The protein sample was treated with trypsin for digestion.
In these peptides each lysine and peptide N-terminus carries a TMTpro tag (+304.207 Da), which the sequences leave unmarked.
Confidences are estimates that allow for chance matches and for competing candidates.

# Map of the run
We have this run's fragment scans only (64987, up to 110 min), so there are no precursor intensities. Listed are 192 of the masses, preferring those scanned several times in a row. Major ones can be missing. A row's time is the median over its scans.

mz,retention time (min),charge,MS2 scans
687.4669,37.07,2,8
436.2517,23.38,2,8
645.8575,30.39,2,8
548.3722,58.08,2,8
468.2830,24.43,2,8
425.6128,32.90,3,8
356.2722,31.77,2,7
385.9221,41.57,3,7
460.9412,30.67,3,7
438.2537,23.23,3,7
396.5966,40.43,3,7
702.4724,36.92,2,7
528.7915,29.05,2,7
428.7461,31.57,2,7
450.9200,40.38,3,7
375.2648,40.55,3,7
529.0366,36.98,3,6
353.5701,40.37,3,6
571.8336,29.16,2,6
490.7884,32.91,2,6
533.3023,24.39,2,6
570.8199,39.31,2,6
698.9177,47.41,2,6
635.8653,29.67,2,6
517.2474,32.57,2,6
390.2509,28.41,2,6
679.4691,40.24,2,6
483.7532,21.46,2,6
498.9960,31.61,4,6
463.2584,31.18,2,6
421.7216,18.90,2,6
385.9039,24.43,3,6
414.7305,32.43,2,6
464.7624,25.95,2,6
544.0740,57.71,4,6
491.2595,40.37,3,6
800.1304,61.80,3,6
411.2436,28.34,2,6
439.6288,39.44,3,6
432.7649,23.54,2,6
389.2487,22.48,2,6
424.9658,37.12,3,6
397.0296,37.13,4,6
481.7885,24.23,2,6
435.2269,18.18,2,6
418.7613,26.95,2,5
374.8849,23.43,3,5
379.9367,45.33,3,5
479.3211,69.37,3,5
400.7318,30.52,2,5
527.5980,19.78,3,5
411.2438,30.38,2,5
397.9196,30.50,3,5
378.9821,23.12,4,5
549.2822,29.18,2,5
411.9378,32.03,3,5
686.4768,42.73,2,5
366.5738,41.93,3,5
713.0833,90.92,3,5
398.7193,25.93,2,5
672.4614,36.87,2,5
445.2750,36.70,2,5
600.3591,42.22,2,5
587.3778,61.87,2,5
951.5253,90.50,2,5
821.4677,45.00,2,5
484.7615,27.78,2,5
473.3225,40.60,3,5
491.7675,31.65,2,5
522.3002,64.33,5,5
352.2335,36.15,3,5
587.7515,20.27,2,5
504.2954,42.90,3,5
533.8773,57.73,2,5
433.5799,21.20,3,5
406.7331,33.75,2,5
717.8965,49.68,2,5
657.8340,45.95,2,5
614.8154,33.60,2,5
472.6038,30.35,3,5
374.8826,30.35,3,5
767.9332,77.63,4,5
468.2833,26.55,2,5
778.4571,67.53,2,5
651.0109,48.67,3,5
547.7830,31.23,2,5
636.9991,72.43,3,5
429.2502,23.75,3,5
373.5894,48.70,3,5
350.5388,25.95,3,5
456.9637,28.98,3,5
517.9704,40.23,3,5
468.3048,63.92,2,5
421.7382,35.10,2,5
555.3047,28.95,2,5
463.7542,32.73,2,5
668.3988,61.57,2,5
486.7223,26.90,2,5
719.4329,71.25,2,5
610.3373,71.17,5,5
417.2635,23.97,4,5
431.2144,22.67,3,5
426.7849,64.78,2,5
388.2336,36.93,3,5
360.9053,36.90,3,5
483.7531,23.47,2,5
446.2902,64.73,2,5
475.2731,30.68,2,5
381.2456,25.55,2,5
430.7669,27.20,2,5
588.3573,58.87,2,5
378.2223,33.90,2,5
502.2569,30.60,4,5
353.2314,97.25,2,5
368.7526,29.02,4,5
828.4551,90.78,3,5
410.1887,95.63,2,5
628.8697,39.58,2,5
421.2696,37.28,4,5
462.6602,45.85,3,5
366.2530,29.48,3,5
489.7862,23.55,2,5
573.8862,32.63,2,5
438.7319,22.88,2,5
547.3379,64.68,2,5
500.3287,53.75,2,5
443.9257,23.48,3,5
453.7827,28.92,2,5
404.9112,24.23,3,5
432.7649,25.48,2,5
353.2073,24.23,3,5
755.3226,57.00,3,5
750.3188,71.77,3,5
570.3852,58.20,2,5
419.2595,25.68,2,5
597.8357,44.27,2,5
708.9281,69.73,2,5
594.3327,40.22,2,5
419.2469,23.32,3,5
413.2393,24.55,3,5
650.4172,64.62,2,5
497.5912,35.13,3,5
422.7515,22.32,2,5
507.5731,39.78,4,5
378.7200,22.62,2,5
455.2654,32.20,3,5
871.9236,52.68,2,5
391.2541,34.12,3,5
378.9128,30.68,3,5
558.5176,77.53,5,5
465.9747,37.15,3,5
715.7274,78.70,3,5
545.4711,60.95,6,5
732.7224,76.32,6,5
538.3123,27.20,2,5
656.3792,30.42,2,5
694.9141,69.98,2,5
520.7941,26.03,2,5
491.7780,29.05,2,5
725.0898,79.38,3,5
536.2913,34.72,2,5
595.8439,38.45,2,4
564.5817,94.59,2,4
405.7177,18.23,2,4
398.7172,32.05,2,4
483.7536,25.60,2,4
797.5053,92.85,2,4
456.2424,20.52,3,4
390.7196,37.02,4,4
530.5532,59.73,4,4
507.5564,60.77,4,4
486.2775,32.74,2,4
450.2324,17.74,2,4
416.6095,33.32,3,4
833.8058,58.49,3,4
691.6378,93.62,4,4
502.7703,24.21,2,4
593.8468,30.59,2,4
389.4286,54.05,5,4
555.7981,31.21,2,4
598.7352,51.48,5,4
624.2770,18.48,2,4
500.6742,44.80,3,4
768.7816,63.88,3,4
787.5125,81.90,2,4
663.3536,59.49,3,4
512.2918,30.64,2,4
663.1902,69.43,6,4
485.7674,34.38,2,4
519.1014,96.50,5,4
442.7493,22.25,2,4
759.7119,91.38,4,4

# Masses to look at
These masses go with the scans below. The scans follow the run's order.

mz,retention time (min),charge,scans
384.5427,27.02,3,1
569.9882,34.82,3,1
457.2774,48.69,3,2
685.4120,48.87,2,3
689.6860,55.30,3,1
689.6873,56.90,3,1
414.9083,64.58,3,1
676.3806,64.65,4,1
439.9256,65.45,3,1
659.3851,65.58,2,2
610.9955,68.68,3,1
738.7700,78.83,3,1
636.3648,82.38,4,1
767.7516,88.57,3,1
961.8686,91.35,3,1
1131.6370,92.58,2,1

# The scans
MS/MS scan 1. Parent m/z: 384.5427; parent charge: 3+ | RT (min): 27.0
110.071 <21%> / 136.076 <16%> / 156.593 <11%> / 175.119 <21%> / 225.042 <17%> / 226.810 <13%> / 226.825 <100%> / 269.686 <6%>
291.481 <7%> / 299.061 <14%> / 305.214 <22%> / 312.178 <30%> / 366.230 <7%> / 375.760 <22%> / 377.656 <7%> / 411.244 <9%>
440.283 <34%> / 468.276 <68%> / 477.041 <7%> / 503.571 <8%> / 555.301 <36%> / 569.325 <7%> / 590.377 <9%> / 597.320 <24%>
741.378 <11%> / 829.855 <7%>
Interpreted peaks: immonium H 110.07 | immonium Y 136.08 | y2++ 156.59 | y1 175.12 | cleaved tag 305.21 | y2 312.18 | y3 411.24 | a1 440.28 | b1 468.28 | y5 555.30 | a2 569.33 | b2 597.32 | b4 741.38
Interpretation: YESGVHR 0.98

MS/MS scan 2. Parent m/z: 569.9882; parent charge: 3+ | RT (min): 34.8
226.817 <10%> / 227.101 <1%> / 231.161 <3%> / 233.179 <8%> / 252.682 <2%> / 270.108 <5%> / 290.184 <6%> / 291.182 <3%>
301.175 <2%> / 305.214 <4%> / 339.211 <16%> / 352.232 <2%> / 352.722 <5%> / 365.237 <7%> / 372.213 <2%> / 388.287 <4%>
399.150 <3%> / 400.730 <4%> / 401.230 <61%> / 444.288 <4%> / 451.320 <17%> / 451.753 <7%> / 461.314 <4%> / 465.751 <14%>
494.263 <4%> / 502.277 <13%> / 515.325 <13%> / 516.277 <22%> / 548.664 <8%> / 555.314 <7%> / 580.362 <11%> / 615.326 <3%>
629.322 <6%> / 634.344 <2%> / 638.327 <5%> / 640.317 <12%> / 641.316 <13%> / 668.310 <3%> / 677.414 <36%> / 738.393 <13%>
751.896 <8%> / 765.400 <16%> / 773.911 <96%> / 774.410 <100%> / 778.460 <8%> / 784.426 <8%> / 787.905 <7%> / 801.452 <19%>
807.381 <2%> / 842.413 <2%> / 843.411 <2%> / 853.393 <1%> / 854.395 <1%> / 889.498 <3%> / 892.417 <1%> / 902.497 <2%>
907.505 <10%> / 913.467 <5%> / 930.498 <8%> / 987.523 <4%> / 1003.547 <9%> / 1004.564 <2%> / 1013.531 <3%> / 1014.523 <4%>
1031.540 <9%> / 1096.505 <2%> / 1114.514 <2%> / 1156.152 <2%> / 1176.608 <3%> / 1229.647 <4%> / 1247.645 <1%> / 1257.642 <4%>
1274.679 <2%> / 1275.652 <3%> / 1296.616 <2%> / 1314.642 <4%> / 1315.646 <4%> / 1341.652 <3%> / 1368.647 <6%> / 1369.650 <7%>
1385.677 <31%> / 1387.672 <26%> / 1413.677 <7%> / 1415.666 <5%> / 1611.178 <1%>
Interpreted peaks: b1++ 231.16 | int PGD 270.11 | cleaved tag 305.21 | y3++ 339.21 | int PGDE 399.15 | b5++ 401.23 | y1 451.32 | b1 461.31 | b6++ 465.75 | b2-NH3 515.33 | b7++ 516.28 | y2 580.36 | y9-H2O++ 615.33 | b9++ 629.32 | y3 677.41 | y4 778.46 | b5-NH3 784.43 | b5 801.45 | y5-H2O 889.50 | a6 902.50 | y5 907.51 | b6-NH3 913.47 | b6 930.50 | a7 1003.55 | b7-H2O 1013.53 | b7-NH3 1014.52 | b7 1031.54 | y8 1176.61 | a9 1229.65 | y9 1247.65 | b9 1257.64
Interpretation: RAPGDETPEK 0.99

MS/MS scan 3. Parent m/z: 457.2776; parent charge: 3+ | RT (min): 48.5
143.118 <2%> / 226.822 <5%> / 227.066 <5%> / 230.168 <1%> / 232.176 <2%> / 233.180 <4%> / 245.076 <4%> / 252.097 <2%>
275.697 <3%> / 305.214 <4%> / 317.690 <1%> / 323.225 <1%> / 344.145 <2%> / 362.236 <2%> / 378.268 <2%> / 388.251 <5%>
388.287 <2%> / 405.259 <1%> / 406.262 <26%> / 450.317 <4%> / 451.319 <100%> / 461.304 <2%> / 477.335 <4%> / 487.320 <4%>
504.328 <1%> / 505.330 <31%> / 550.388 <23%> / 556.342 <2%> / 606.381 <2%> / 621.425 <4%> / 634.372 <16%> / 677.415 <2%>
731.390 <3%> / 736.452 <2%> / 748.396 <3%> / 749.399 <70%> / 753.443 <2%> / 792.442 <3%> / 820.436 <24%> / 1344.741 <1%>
Interpreted peaks: int ED-H2O 227.07 | int ED 245.08 | y2++ 275.70 | cleaved tag 305.21 | int VED 344.15 | a1 378.27 | b1 406.26 | y1 451.32 | a2 477.34 | b2-H2O 487.32 | b2 505.33 | y2 550.39 | a3 606.38 | y3 621.43 | b3 634.37 | b4-H2O 731.39 | y4 736.45 | b4 749.40 | a5 792.44 | b5 820.44
Interpretation: TVEDAVK 0.99

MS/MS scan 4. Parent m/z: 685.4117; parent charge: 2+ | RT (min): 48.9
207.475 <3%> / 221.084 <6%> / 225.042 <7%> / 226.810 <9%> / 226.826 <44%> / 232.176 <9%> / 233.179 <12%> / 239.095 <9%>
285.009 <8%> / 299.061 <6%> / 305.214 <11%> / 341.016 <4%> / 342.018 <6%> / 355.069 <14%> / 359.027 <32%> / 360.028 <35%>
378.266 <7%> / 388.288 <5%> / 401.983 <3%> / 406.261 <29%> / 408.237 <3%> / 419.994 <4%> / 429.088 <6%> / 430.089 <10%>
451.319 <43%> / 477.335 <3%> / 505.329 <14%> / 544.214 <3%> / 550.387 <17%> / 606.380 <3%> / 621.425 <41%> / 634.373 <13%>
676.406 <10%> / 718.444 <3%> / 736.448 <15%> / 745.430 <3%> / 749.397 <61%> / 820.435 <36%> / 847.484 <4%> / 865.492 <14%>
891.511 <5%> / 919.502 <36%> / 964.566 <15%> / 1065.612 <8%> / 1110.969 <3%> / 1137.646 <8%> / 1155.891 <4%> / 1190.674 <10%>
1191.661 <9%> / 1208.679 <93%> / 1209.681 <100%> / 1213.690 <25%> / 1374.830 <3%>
Same neutral mass as scan 3, in a different charge state and at about the same time. Shared peaks include that scan's b2, b3, b4, b5, y1, y2, y3 and y4.
Interpreted peaks: cleaved tag 305.21 | a1 378.27 | b1 406.26 | y1 451.32 | a2 477.34 | b2 505.33 | y2 550.39 | a3 606.38 | y3 621.43 | b3 634.37 | prec-H2O++ 676.41 | y4-H2O 718.44 | y4 736.45 | b4 749.40 | b5 820.44 | y5-H2O 847.48 | y5 865.49 | a6 891.51 | b6 919.50 | y6 964.57
Interpretation: TVEDAVK 0.99

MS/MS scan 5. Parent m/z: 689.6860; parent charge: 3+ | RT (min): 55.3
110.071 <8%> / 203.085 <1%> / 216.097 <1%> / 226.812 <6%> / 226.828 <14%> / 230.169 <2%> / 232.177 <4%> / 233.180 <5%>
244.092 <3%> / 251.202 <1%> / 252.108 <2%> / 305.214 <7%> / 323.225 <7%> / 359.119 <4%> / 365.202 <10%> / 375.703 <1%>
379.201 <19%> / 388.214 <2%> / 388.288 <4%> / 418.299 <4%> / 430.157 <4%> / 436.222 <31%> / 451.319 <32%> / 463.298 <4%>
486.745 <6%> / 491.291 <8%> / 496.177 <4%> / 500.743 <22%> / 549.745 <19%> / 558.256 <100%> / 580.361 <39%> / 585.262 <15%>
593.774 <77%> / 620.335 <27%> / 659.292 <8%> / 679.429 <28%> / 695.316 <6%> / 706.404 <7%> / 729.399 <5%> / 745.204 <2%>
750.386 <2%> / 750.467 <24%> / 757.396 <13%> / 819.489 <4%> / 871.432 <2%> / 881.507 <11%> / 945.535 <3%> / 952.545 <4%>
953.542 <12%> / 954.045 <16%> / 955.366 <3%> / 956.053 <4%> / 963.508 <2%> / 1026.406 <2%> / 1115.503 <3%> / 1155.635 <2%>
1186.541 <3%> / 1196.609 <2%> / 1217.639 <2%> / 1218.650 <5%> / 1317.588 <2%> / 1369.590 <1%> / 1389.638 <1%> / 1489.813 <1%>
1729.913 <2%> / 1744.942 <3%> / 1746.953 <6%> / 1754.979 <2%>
Interpreted peaks: immonium H 110.07 | int AM 203.09 | int NQ(+0.98)-CO 216.10 | int NQ(+0.98) 244.09 | int HN 252.11 | cleaved tag 305.21 | int NQ(+0.98)D 359.12 | b3++ 379.20 | int NQ(+0.98)DA 430.16 | b4++ 436.22 | y1 451.32 | a1 463.30 | b1 491.29 | int HNQ(+0.98)D 496.18 | b5++ 500.74 | b6-NH3++ 549.75 | b6++ 558.26 | y2 580.36 | b7-NH3++ 585.26 | b7++ 593.77 | b2 620.34 | b8++ 659.29 | y3 679.43 | a3 729.40 | y4 750.47 | b3 757.40 | b4 871.43 | y5 881.51 | y6 952.55 | b6 1115.50 | b7 1186.54 | y8 1196.61 | b8 1317.59
Interpretation: WEHNQ(+0.98)DAMAVEK 0.99

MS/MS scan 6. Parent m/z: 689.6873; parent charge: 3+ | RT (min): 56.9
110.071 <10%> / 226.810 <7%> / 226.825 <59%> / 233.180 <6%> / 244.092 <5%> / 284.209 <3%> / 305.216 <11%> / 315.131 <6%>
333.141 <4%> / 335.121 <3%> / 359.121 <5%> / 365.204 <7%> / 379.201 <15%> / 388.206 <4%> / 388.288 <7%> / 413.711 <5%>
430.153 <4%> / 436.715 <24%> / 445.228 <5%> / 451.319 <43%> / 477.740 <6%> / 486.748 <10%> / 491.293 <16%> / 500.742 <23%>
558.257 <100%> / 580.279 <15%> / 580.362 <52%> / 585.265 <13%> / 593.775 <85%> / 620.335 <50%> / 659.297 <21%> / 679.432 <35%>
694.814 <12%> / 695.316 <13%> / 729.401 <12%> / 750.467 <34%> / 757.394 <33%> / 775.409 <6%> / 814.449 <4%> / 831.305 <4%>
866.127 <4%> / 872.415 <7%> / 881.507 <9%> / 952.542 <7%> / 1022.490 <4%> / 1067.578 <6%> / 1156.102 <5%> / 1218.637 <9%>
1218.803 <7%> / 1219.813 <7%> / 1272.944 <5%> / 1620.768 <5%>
Same precursor as scan 5, but 2 min later. A modification may sit on another residue here, which would move the fragments between the two sites. Shared peaks include scan 5's b7++, b8++, y1, y2, y3, y4, y5 and y6.
Interpreted peaks: immonium H 110.07 | int N(+0.98)Q 244.09 | cleaved tag 305.22 | int QDA 315.13 | int N(+0.98)QD 359.12 | b3++ 379.20 | int N(+0.98)QDA 430.15 | b4++ 436.72 | y1 451.32 | b1 491.29 | b5++ 500.74 | b6++ 558.26 | y2 580.36 | b7-NH3++ 585.27 | b7++ 593.78 | b2 620.34 | b8++ 659.30 | y3 679.43 | b9++ 694.81 | b9++ isotope 695.32 | a3 729.40 | y4 750.47 | b3 757.39 | b4 872.42 | y5 881.51 | y6 952.54 | y7 1067.58
Interpretation: WEHN(+0.98)QDAMAVEK 0.99

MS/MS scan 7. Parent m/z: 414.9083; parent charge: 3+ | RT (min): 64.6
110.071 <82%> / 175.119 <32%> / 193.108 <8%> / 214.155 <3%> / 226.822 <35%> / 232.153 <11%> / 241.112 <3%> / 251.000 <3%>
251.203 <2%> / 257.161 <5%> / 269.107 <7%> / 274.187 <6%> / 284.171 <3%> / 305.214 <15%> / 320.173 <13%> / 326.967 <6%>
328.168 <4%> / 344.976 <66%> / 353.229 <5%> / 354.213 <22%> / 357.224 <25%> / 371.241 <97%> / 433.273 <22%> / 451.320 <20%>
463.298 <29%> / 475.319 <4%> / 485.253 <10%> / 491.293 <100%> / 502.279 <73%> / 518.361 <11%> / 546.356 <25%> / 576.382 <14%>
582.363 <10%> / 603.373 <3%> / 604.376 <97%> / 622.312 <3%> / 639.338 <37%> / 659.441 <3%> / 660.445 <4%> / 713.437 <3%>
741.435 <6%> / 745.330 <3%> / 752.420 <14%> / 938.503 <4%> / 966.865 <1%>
Interpreted peaks: immonium H 110.07 | y1 175.12 | int HM-CO 241.11 | y2-NH3 257.16 | int HM 269.11 | y2 274.19 | cleaved tag 305.21 | y5++ 320.17 | int MPV 328.17 | y3-H2O 353.23 | y3-NH3 354.21 | y3 371.24 | a1 463.30 | y4-NH3 485.25 | b1 491.29 | y4 502.28 | a2 576.38 | b2 604.38 | y5-NH3 622.31 | y5 639.34 | a3 713.44 | b3 741.44 | y6 752.42
Interpretation: WLHMPVR 0.99

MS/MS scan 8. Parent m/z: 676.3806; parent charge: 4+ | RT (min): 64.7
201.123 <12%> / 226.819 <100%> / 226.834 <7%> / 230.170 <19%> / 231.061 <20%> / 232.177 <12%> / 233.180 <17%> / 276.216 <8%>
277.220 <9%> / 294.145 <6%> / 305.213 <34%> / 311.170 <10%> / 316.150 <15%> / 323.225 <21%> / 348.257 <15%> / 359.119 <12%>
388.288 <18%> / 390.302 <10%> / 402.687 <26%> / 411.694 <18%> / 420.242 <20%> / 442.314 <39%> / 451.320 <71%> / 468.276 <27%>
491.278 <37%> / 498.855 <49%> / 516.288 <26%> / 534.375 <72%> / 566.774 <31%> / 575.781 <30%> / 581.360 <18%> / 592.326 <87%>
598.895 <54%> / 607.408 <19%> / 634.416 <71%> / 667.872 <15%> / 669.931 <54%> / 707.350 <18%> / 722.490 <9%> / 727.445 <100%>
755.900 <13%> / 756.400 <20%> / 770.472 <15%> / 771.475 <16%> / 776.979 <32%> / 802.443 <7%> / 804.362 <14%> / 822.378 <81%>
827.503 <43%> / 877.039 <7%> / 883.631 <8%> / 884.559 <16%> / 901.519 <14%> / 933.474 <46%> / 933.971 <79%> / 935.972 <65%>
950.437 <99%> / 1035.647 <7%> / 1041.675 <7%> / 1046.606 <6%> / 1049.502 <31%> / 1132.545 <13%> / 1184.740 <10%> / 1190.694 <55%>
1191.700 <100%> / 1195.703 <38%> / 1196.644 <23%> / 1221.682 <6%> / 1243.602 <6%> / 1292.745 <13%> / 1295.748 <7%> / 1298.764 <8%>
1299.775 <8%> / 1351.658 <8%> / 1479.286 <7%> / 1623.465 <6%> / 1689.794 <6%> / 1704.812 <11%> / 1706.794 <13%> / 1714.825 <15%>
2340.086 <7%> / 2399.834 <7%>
Interpreted peaks: int VT 201.12 | int N(+0.98)D 231.06 | cleaved tag 305.21 | int TVD 316.15 | int N(+0.98)DQ 359.12 | b1 420.24 | y2++ 442.31 | y1 451.32 | b2 491.28 | y3++ 498.86 | y4++ 534.38 | b3 592.33 | y5++ 598.90 | y6++ 634.42 | y7++ 669.93 | b4 707.35 | y8++ 727.45 | y9++ 776.98 | b5-H2O 804.36 | b5 822.38 | y10++ 827.50 | y11++ 877.04 | b6 950.44 | b7 1049.50 | b8-H2O 1132.55 | b14 1706.79
Interpretation: DATN(+0.98)DQVTVDAAEAIKK 0.99

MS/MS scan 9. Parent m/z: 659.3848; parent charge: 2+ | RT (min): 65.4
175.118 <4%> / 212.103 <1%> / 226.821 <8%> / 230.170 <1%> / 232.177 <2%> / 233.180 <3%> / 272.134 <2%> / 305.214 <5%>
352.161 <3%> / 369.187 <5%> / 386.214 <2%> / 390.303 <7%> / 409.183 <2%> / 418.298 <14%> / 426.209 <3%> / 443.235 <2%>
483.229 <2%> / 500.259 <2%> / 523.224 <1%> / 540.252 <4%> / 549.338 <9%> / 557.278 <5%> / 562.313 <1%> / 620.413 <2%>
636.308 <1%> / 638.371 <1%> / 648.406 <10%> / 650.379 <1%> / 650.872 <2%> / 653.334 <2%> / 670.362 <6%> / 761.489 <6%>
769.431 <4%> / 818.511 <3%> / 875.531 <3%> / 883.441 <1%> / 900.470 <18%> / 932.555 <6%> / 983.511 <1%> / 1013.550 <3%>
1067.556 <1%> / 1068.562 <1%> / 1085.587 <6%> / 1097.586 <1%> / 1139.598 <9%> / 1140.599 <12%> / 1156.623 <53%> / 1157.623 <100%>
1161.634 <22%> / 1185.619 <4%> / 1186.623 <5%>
Interpreted peaks: y1 175.12 | int GGP 212.10 | y2-NH3 272.13 | cleaved tag 305.21 | y3-NH3 369.19 | y3 386.21 | a1 390.30 | b1 418.30 | y4-NH3 426.21 | y4 443.24 | y5-NH3 483.23 | y5 500.26 | y6-NH3 540.25 | b2 549.34 | y6 557.28 | a3 620.41 | b3 648.41 | prec-H2O++ 650.38 | prec-NH3++ 650.87 | y7-NH3 653.33 | y7 670.36 | b4 761.49 | y8 769.43 | b5 818.51 | b6 875.53 | y9-NH3 883.44 | y9 900.47 | b7 932.56
Interpretation: IMVLGGGPNR 0.99

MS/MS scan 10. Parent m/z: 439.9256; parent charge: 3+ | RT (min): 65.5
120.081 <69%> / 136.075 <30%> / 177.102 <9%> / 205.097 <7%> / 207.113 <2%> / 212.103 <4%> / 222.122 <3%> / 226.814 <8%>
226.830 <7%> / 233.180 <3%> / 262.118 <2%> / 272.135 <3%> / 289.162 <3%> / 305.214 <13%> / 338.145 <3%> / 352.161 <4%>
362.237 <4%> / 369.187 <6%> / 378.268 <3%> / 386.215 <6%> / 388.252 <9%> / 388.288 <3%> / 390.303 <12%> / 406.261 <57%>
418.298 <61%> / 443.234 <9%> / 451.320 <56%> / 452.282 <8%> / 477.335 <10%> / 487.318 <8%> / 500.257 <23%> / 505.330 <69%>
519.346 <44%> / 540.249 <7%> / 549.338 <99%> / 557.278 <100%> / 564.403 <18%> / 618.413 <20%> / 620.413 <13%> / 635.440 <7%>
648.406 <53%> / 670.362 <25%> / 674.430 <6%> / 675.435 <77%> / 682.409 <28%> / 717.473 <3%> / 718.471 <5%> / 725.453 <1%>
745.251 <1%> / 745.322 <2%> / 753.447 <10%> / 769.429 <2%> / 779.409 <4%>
Same neutral mass as scan 9, in a different charge state and at about the same time. Shared peaks include that scan's b2, b3, y3, y4, y5, y6, y7 and y8.
Interpreted peaks: int PN 212.10 | y4++ 222.12 | y2-NH3 272.14 | y2 289.16 | cleaved tag 305.21 | y3-NH3 369.19 | y3 386.22 | a1 390.30 | b1 418.30 | y4 443.23 | y5 500.26 | y6-NH3 540.25 | b2 549.34 | y6 557.28 | a3 620.41 | b3 648.41 | y7 670.36 | y8 769.43
Interpretation: IMVLGGGPNR 0.99

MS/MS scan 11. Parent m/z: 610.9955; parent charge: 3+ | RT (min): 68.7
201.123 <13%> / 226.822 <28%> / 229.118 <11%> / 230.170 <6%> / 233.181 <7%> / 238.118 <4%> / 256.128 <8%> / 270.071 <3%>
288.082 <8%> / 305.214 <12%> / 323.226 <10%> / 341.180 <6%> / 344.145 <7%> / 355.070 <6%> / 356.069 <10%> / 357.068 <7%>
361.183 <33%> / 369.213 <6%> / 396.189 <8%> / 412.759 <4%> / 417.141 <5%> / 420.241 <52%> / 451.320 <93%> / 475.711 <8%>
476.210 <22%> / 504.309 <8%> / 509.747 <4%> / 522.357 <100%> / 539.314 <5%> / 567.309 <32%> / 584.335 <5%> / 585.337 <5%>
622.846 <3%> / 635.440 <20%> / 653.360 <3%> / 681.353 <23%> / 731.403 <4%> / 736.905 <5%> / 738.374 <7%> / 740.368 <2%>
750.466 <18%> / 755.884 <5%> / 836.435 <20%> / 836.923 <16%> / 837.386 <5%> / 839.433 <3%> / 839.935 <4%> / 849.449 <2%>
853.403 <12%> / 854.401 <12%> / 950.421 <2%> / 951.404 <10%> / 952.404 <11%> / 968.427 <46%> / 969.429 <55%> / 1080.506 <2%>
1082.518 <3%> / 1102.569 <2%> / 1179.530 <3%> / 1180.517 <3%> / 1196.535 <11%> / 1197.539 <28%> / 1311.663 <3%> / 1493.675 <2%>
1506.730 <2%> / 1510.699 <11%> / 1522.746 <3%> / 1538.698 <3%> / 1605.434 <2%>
Interpreted peaks: int DL-CO 201.12 | int DL 229.12 | int GDD 288.08 | cleaved tag 305.21 | int DDL 344.15 | b1 420.24 | y1 451.32 | y2 522.36 | a2 539.31 | b2 567.31 | y3 635.44 | a3 653.36 | b3 681.35 | b4 738.37 | y4 750.47 | b5 853.40 | b5 isotope 854.40 | b6-H2O 950.42 | b6-NH3 951.40 | b6-NH3 isotope 952.40 | b6 968.43 | b6 isotope 969.43 | b8 1196.54
Interpretation: DFNGDDLDLAK 0.99

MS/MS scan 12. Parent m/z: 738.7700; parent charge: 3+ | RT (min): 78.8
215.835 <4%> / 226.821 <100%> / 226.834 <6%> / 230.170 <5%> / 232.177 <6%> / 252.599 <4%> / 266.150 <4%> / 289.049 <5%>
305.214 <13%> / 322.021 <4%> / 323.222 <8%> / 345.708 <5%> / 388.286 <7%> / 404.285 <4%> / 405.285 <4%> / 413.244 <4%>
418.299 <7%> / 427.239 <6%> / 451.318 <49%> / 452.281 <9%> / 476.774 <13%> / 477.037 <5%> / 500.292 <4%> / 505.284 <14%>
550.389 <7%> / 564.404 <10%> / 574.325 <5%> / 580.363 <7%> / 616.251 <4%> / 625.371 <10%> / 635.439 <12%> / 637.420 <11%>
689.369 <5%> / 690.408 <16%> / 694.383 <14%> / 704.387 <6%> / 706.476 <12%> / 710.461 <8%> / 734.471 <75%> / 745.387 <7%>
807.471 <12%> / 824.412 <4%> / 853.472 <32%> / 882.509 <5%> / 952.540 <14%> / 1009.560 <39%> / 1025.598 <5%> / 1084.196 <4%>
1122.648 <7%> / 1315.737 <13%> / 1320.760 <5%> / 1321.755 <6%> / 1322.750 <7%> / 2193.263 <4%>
Interpreted peaks: cleaved tag 305.21 | b1 418.30 | y1 451.32 | y2 550.39 | y3 637.42 | b5 690.41 | y4 734.47 | b6 853.47 | b7 952.54 | b8 1009.56 | b9 1122.65
Interpretation: ITGGGYVGIGTSLPSVK 0.99

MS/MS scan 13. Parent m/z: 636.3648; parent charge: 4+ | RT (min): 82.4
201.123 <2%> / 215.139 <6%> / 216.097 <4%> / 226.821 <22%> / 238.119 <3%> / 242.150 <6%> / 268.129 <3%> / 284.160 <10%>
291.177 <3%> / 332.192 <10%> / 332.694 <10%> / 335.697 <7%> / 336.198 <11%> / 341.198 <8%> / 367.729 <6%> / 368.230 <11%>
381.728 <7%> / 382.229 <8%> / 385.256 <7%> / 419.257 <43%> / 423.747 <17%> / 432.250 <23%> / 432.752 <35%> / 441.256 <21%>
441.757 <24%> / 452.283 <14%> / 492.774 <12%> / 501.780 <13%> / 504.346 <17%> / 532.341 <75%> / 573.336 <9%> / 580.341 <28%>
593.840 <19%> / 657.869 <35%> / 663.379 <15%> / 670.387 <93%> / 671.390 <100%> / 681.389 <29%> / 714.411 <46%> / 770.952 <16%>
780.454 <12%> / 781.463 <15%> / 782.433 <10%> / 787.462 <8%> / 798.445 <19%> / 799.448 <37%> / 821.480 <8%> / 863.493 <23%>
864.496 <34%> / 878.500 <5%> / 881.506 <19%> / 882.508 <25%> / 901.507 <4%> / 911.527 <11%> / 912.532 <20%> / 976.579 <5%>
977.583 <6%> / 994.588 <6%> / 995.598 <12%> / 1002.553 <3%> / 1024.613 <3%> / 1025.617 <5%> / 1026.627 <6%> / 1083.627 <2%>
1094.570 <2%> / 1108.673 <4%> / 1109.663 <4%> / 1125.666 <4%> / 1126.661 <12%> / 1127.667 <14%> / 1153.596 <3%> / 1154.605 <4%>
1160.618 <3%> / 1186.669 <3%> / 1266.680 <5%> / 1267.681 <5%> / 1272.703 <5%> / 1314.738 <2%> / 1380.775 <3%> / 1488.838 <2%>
Interpreted peaks: b1 419.26 | y4-NH3++ 441.76 | a2 504.35 | b2 532.34 | y7++ 593.84 | y8++ 657.87 | y9++ 714.41 | y10++ 770.95 | b5 787.46 | y11++ 821.48 | y12++ 878.50 | y4-NH3 882.51 | b6 901.51 | b7 1002.55 | y7 1186.67 | y8 1314.74
Interpretation: NIPGTNTLLQSLSEYRK 0.99

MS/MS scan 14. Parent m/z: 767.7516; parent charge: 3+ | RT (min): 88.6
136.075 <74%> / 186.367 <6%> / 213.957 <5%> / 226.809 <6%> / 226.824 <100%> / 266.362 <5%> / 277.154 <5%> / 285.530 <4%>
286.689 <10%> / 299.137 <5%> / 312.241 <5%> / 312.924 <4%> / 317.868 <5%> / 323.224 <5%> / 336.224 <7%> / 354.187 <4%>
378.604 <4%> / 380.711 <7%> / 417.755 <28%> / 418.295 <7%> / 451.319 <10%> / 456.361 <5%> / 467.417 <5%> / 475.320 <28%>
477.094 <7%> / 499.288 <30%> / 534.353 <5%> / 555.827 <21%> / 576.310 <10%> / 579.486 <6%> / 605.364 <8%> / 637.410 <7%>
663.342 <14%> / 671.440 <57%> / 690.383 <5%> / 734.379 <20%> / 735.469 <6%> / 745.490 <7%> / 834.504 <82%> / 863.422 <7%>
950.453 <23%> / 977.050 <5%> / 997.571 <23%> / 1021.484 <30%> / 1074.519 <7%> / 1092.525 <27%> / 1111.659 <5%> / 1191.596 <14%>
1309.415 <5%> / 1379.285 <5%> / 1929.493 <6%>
Interpreted peaks: immonium Y 136.08 | int YL 277.15 | b2 475.32 | y5 576.31 | y6 663.34 | b4 671.44 | y7 734.38 | b5 834.50 | y8 863.42 | y9 950.45 | b6 997.57 | y10 1021.48 | y11-H2O 1074.52 | y11 1092.53 | y12 1191.60
Interpretation: AVPVYYLVAASEASSNLSR 0.99

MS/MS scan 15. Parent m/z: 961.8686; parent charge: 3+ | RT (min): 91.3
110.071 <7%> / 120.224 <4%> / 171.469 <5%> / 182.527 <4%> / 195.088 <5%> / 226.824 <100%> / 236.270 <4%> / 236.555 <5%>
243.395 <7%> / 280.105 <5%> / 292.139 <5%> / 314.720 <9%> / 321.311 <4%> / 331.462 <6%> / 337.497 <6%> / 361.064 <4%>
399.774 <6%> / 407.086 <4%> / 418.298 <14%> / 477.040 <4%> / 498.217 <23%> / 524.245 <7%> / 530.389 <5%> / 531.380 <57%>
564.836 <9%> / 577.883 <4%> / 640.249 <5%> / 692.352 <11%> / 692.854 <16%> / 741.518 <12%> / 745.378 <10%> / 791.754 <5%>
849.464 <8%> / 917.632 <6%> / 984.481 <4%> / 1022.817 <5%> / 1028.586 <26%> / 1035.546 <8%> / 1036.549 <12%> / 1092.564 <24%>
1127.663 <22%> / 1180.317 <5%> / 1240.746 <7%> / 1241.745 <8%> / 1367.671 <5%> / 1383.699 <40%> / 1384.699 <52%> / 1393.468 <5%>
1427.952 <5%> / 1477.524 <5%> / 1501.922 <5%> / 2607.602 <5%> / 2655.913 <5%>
Interpreted peaks: immonium H 110.07 | int PGH 292.14 | b1 418.30 | int PLGDD 498.22 | y4 524.25 | b2 531.38 | y13++ 692.35 | y13++ isotope 692.85 | b4 741.52 | b7 1028.59 | y9 1035.55 | y10 1092.56 | b8 1127.66 | b9 1240.75 | b9 isotope 1241.75 | y13 1383.70 | y13 isotope 1384.70
Interpretation: LLPLGDDVIFIPGHGPLSTLGYER 0.90

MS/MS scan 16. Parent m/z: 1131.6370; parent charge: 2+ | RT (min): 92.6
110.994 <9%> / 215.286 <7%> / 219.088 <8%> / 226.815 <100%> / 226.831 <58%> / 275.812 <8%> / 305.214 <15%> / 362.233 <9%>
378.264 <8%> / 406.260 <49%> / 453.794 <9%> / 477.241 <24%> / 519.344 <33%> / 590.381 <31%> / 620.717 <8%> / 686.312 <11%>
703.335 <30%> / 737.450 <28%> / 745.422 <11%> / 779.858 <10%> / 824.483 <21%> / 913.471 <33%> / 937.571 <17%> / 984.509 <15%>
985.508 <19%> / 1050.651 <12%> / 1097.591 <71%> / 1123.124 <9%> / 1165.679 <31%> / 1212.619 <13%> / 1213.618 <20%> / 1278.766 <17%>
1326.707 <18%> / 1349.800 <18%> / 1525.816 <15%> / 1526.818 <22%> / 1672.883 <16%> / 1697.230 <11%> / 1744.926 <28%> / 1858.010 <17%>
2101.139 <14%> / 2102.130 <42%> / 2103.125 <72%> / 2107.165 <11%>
Interpreted peaks: cleaved tag 305.21 | a1 378.26 | b1 406.26 | y5 477.24 | b2 519.34 | b3 590.38 | y7-NH3 686.31 | y7 703.34 | b4 737.45 | b5 824.48 | y9 913.47 | b6 937.57 | y10 984.51 | b7 1050.65 | y11 1097.59 | prec-NH3++ 1123.12 | b8 1165.68 | y12 1212.62 | b9 1278.77 | b10 1349.80 | y15 1525.82 | y15 isotope 1526.82 | y16 1672.88
Interpretation: TIAFSLLDLAPIPEGSSAR 0.99

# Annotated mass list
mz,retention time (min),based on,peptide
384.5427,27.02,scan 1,YESGVHR
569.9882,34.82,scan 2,RAPGDETPEK
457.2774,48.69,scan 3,TVEDAVK
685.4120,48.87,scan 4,TVEDAVK
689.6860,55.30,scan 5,WEHNQ(+0.98)DAMAVEK
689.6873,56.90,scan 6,WEHN(+0.98)QDAMAVEK
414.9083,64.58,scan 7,WLHMPVR
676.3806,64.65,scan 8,DATN(+0.98)DQVTVDAAEAIKK
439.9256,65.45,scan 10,IMVLGGGPNR
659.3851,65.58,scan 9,IMVLGGGPNR
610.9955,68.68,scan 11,DFNGDDLDLAK
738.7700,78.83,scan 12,ITGGGYVGIGTSLPSVK
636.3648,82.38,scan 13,NIPGTNTLLQSLSEYRK
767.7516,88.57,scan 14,AVPVYYLVAASEASSNLSR
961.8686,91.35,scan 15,LLPLGDDVIFIPGHGPLSTLGYER
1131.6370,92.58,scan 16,TIAFSLLDLAPIPEGSSAR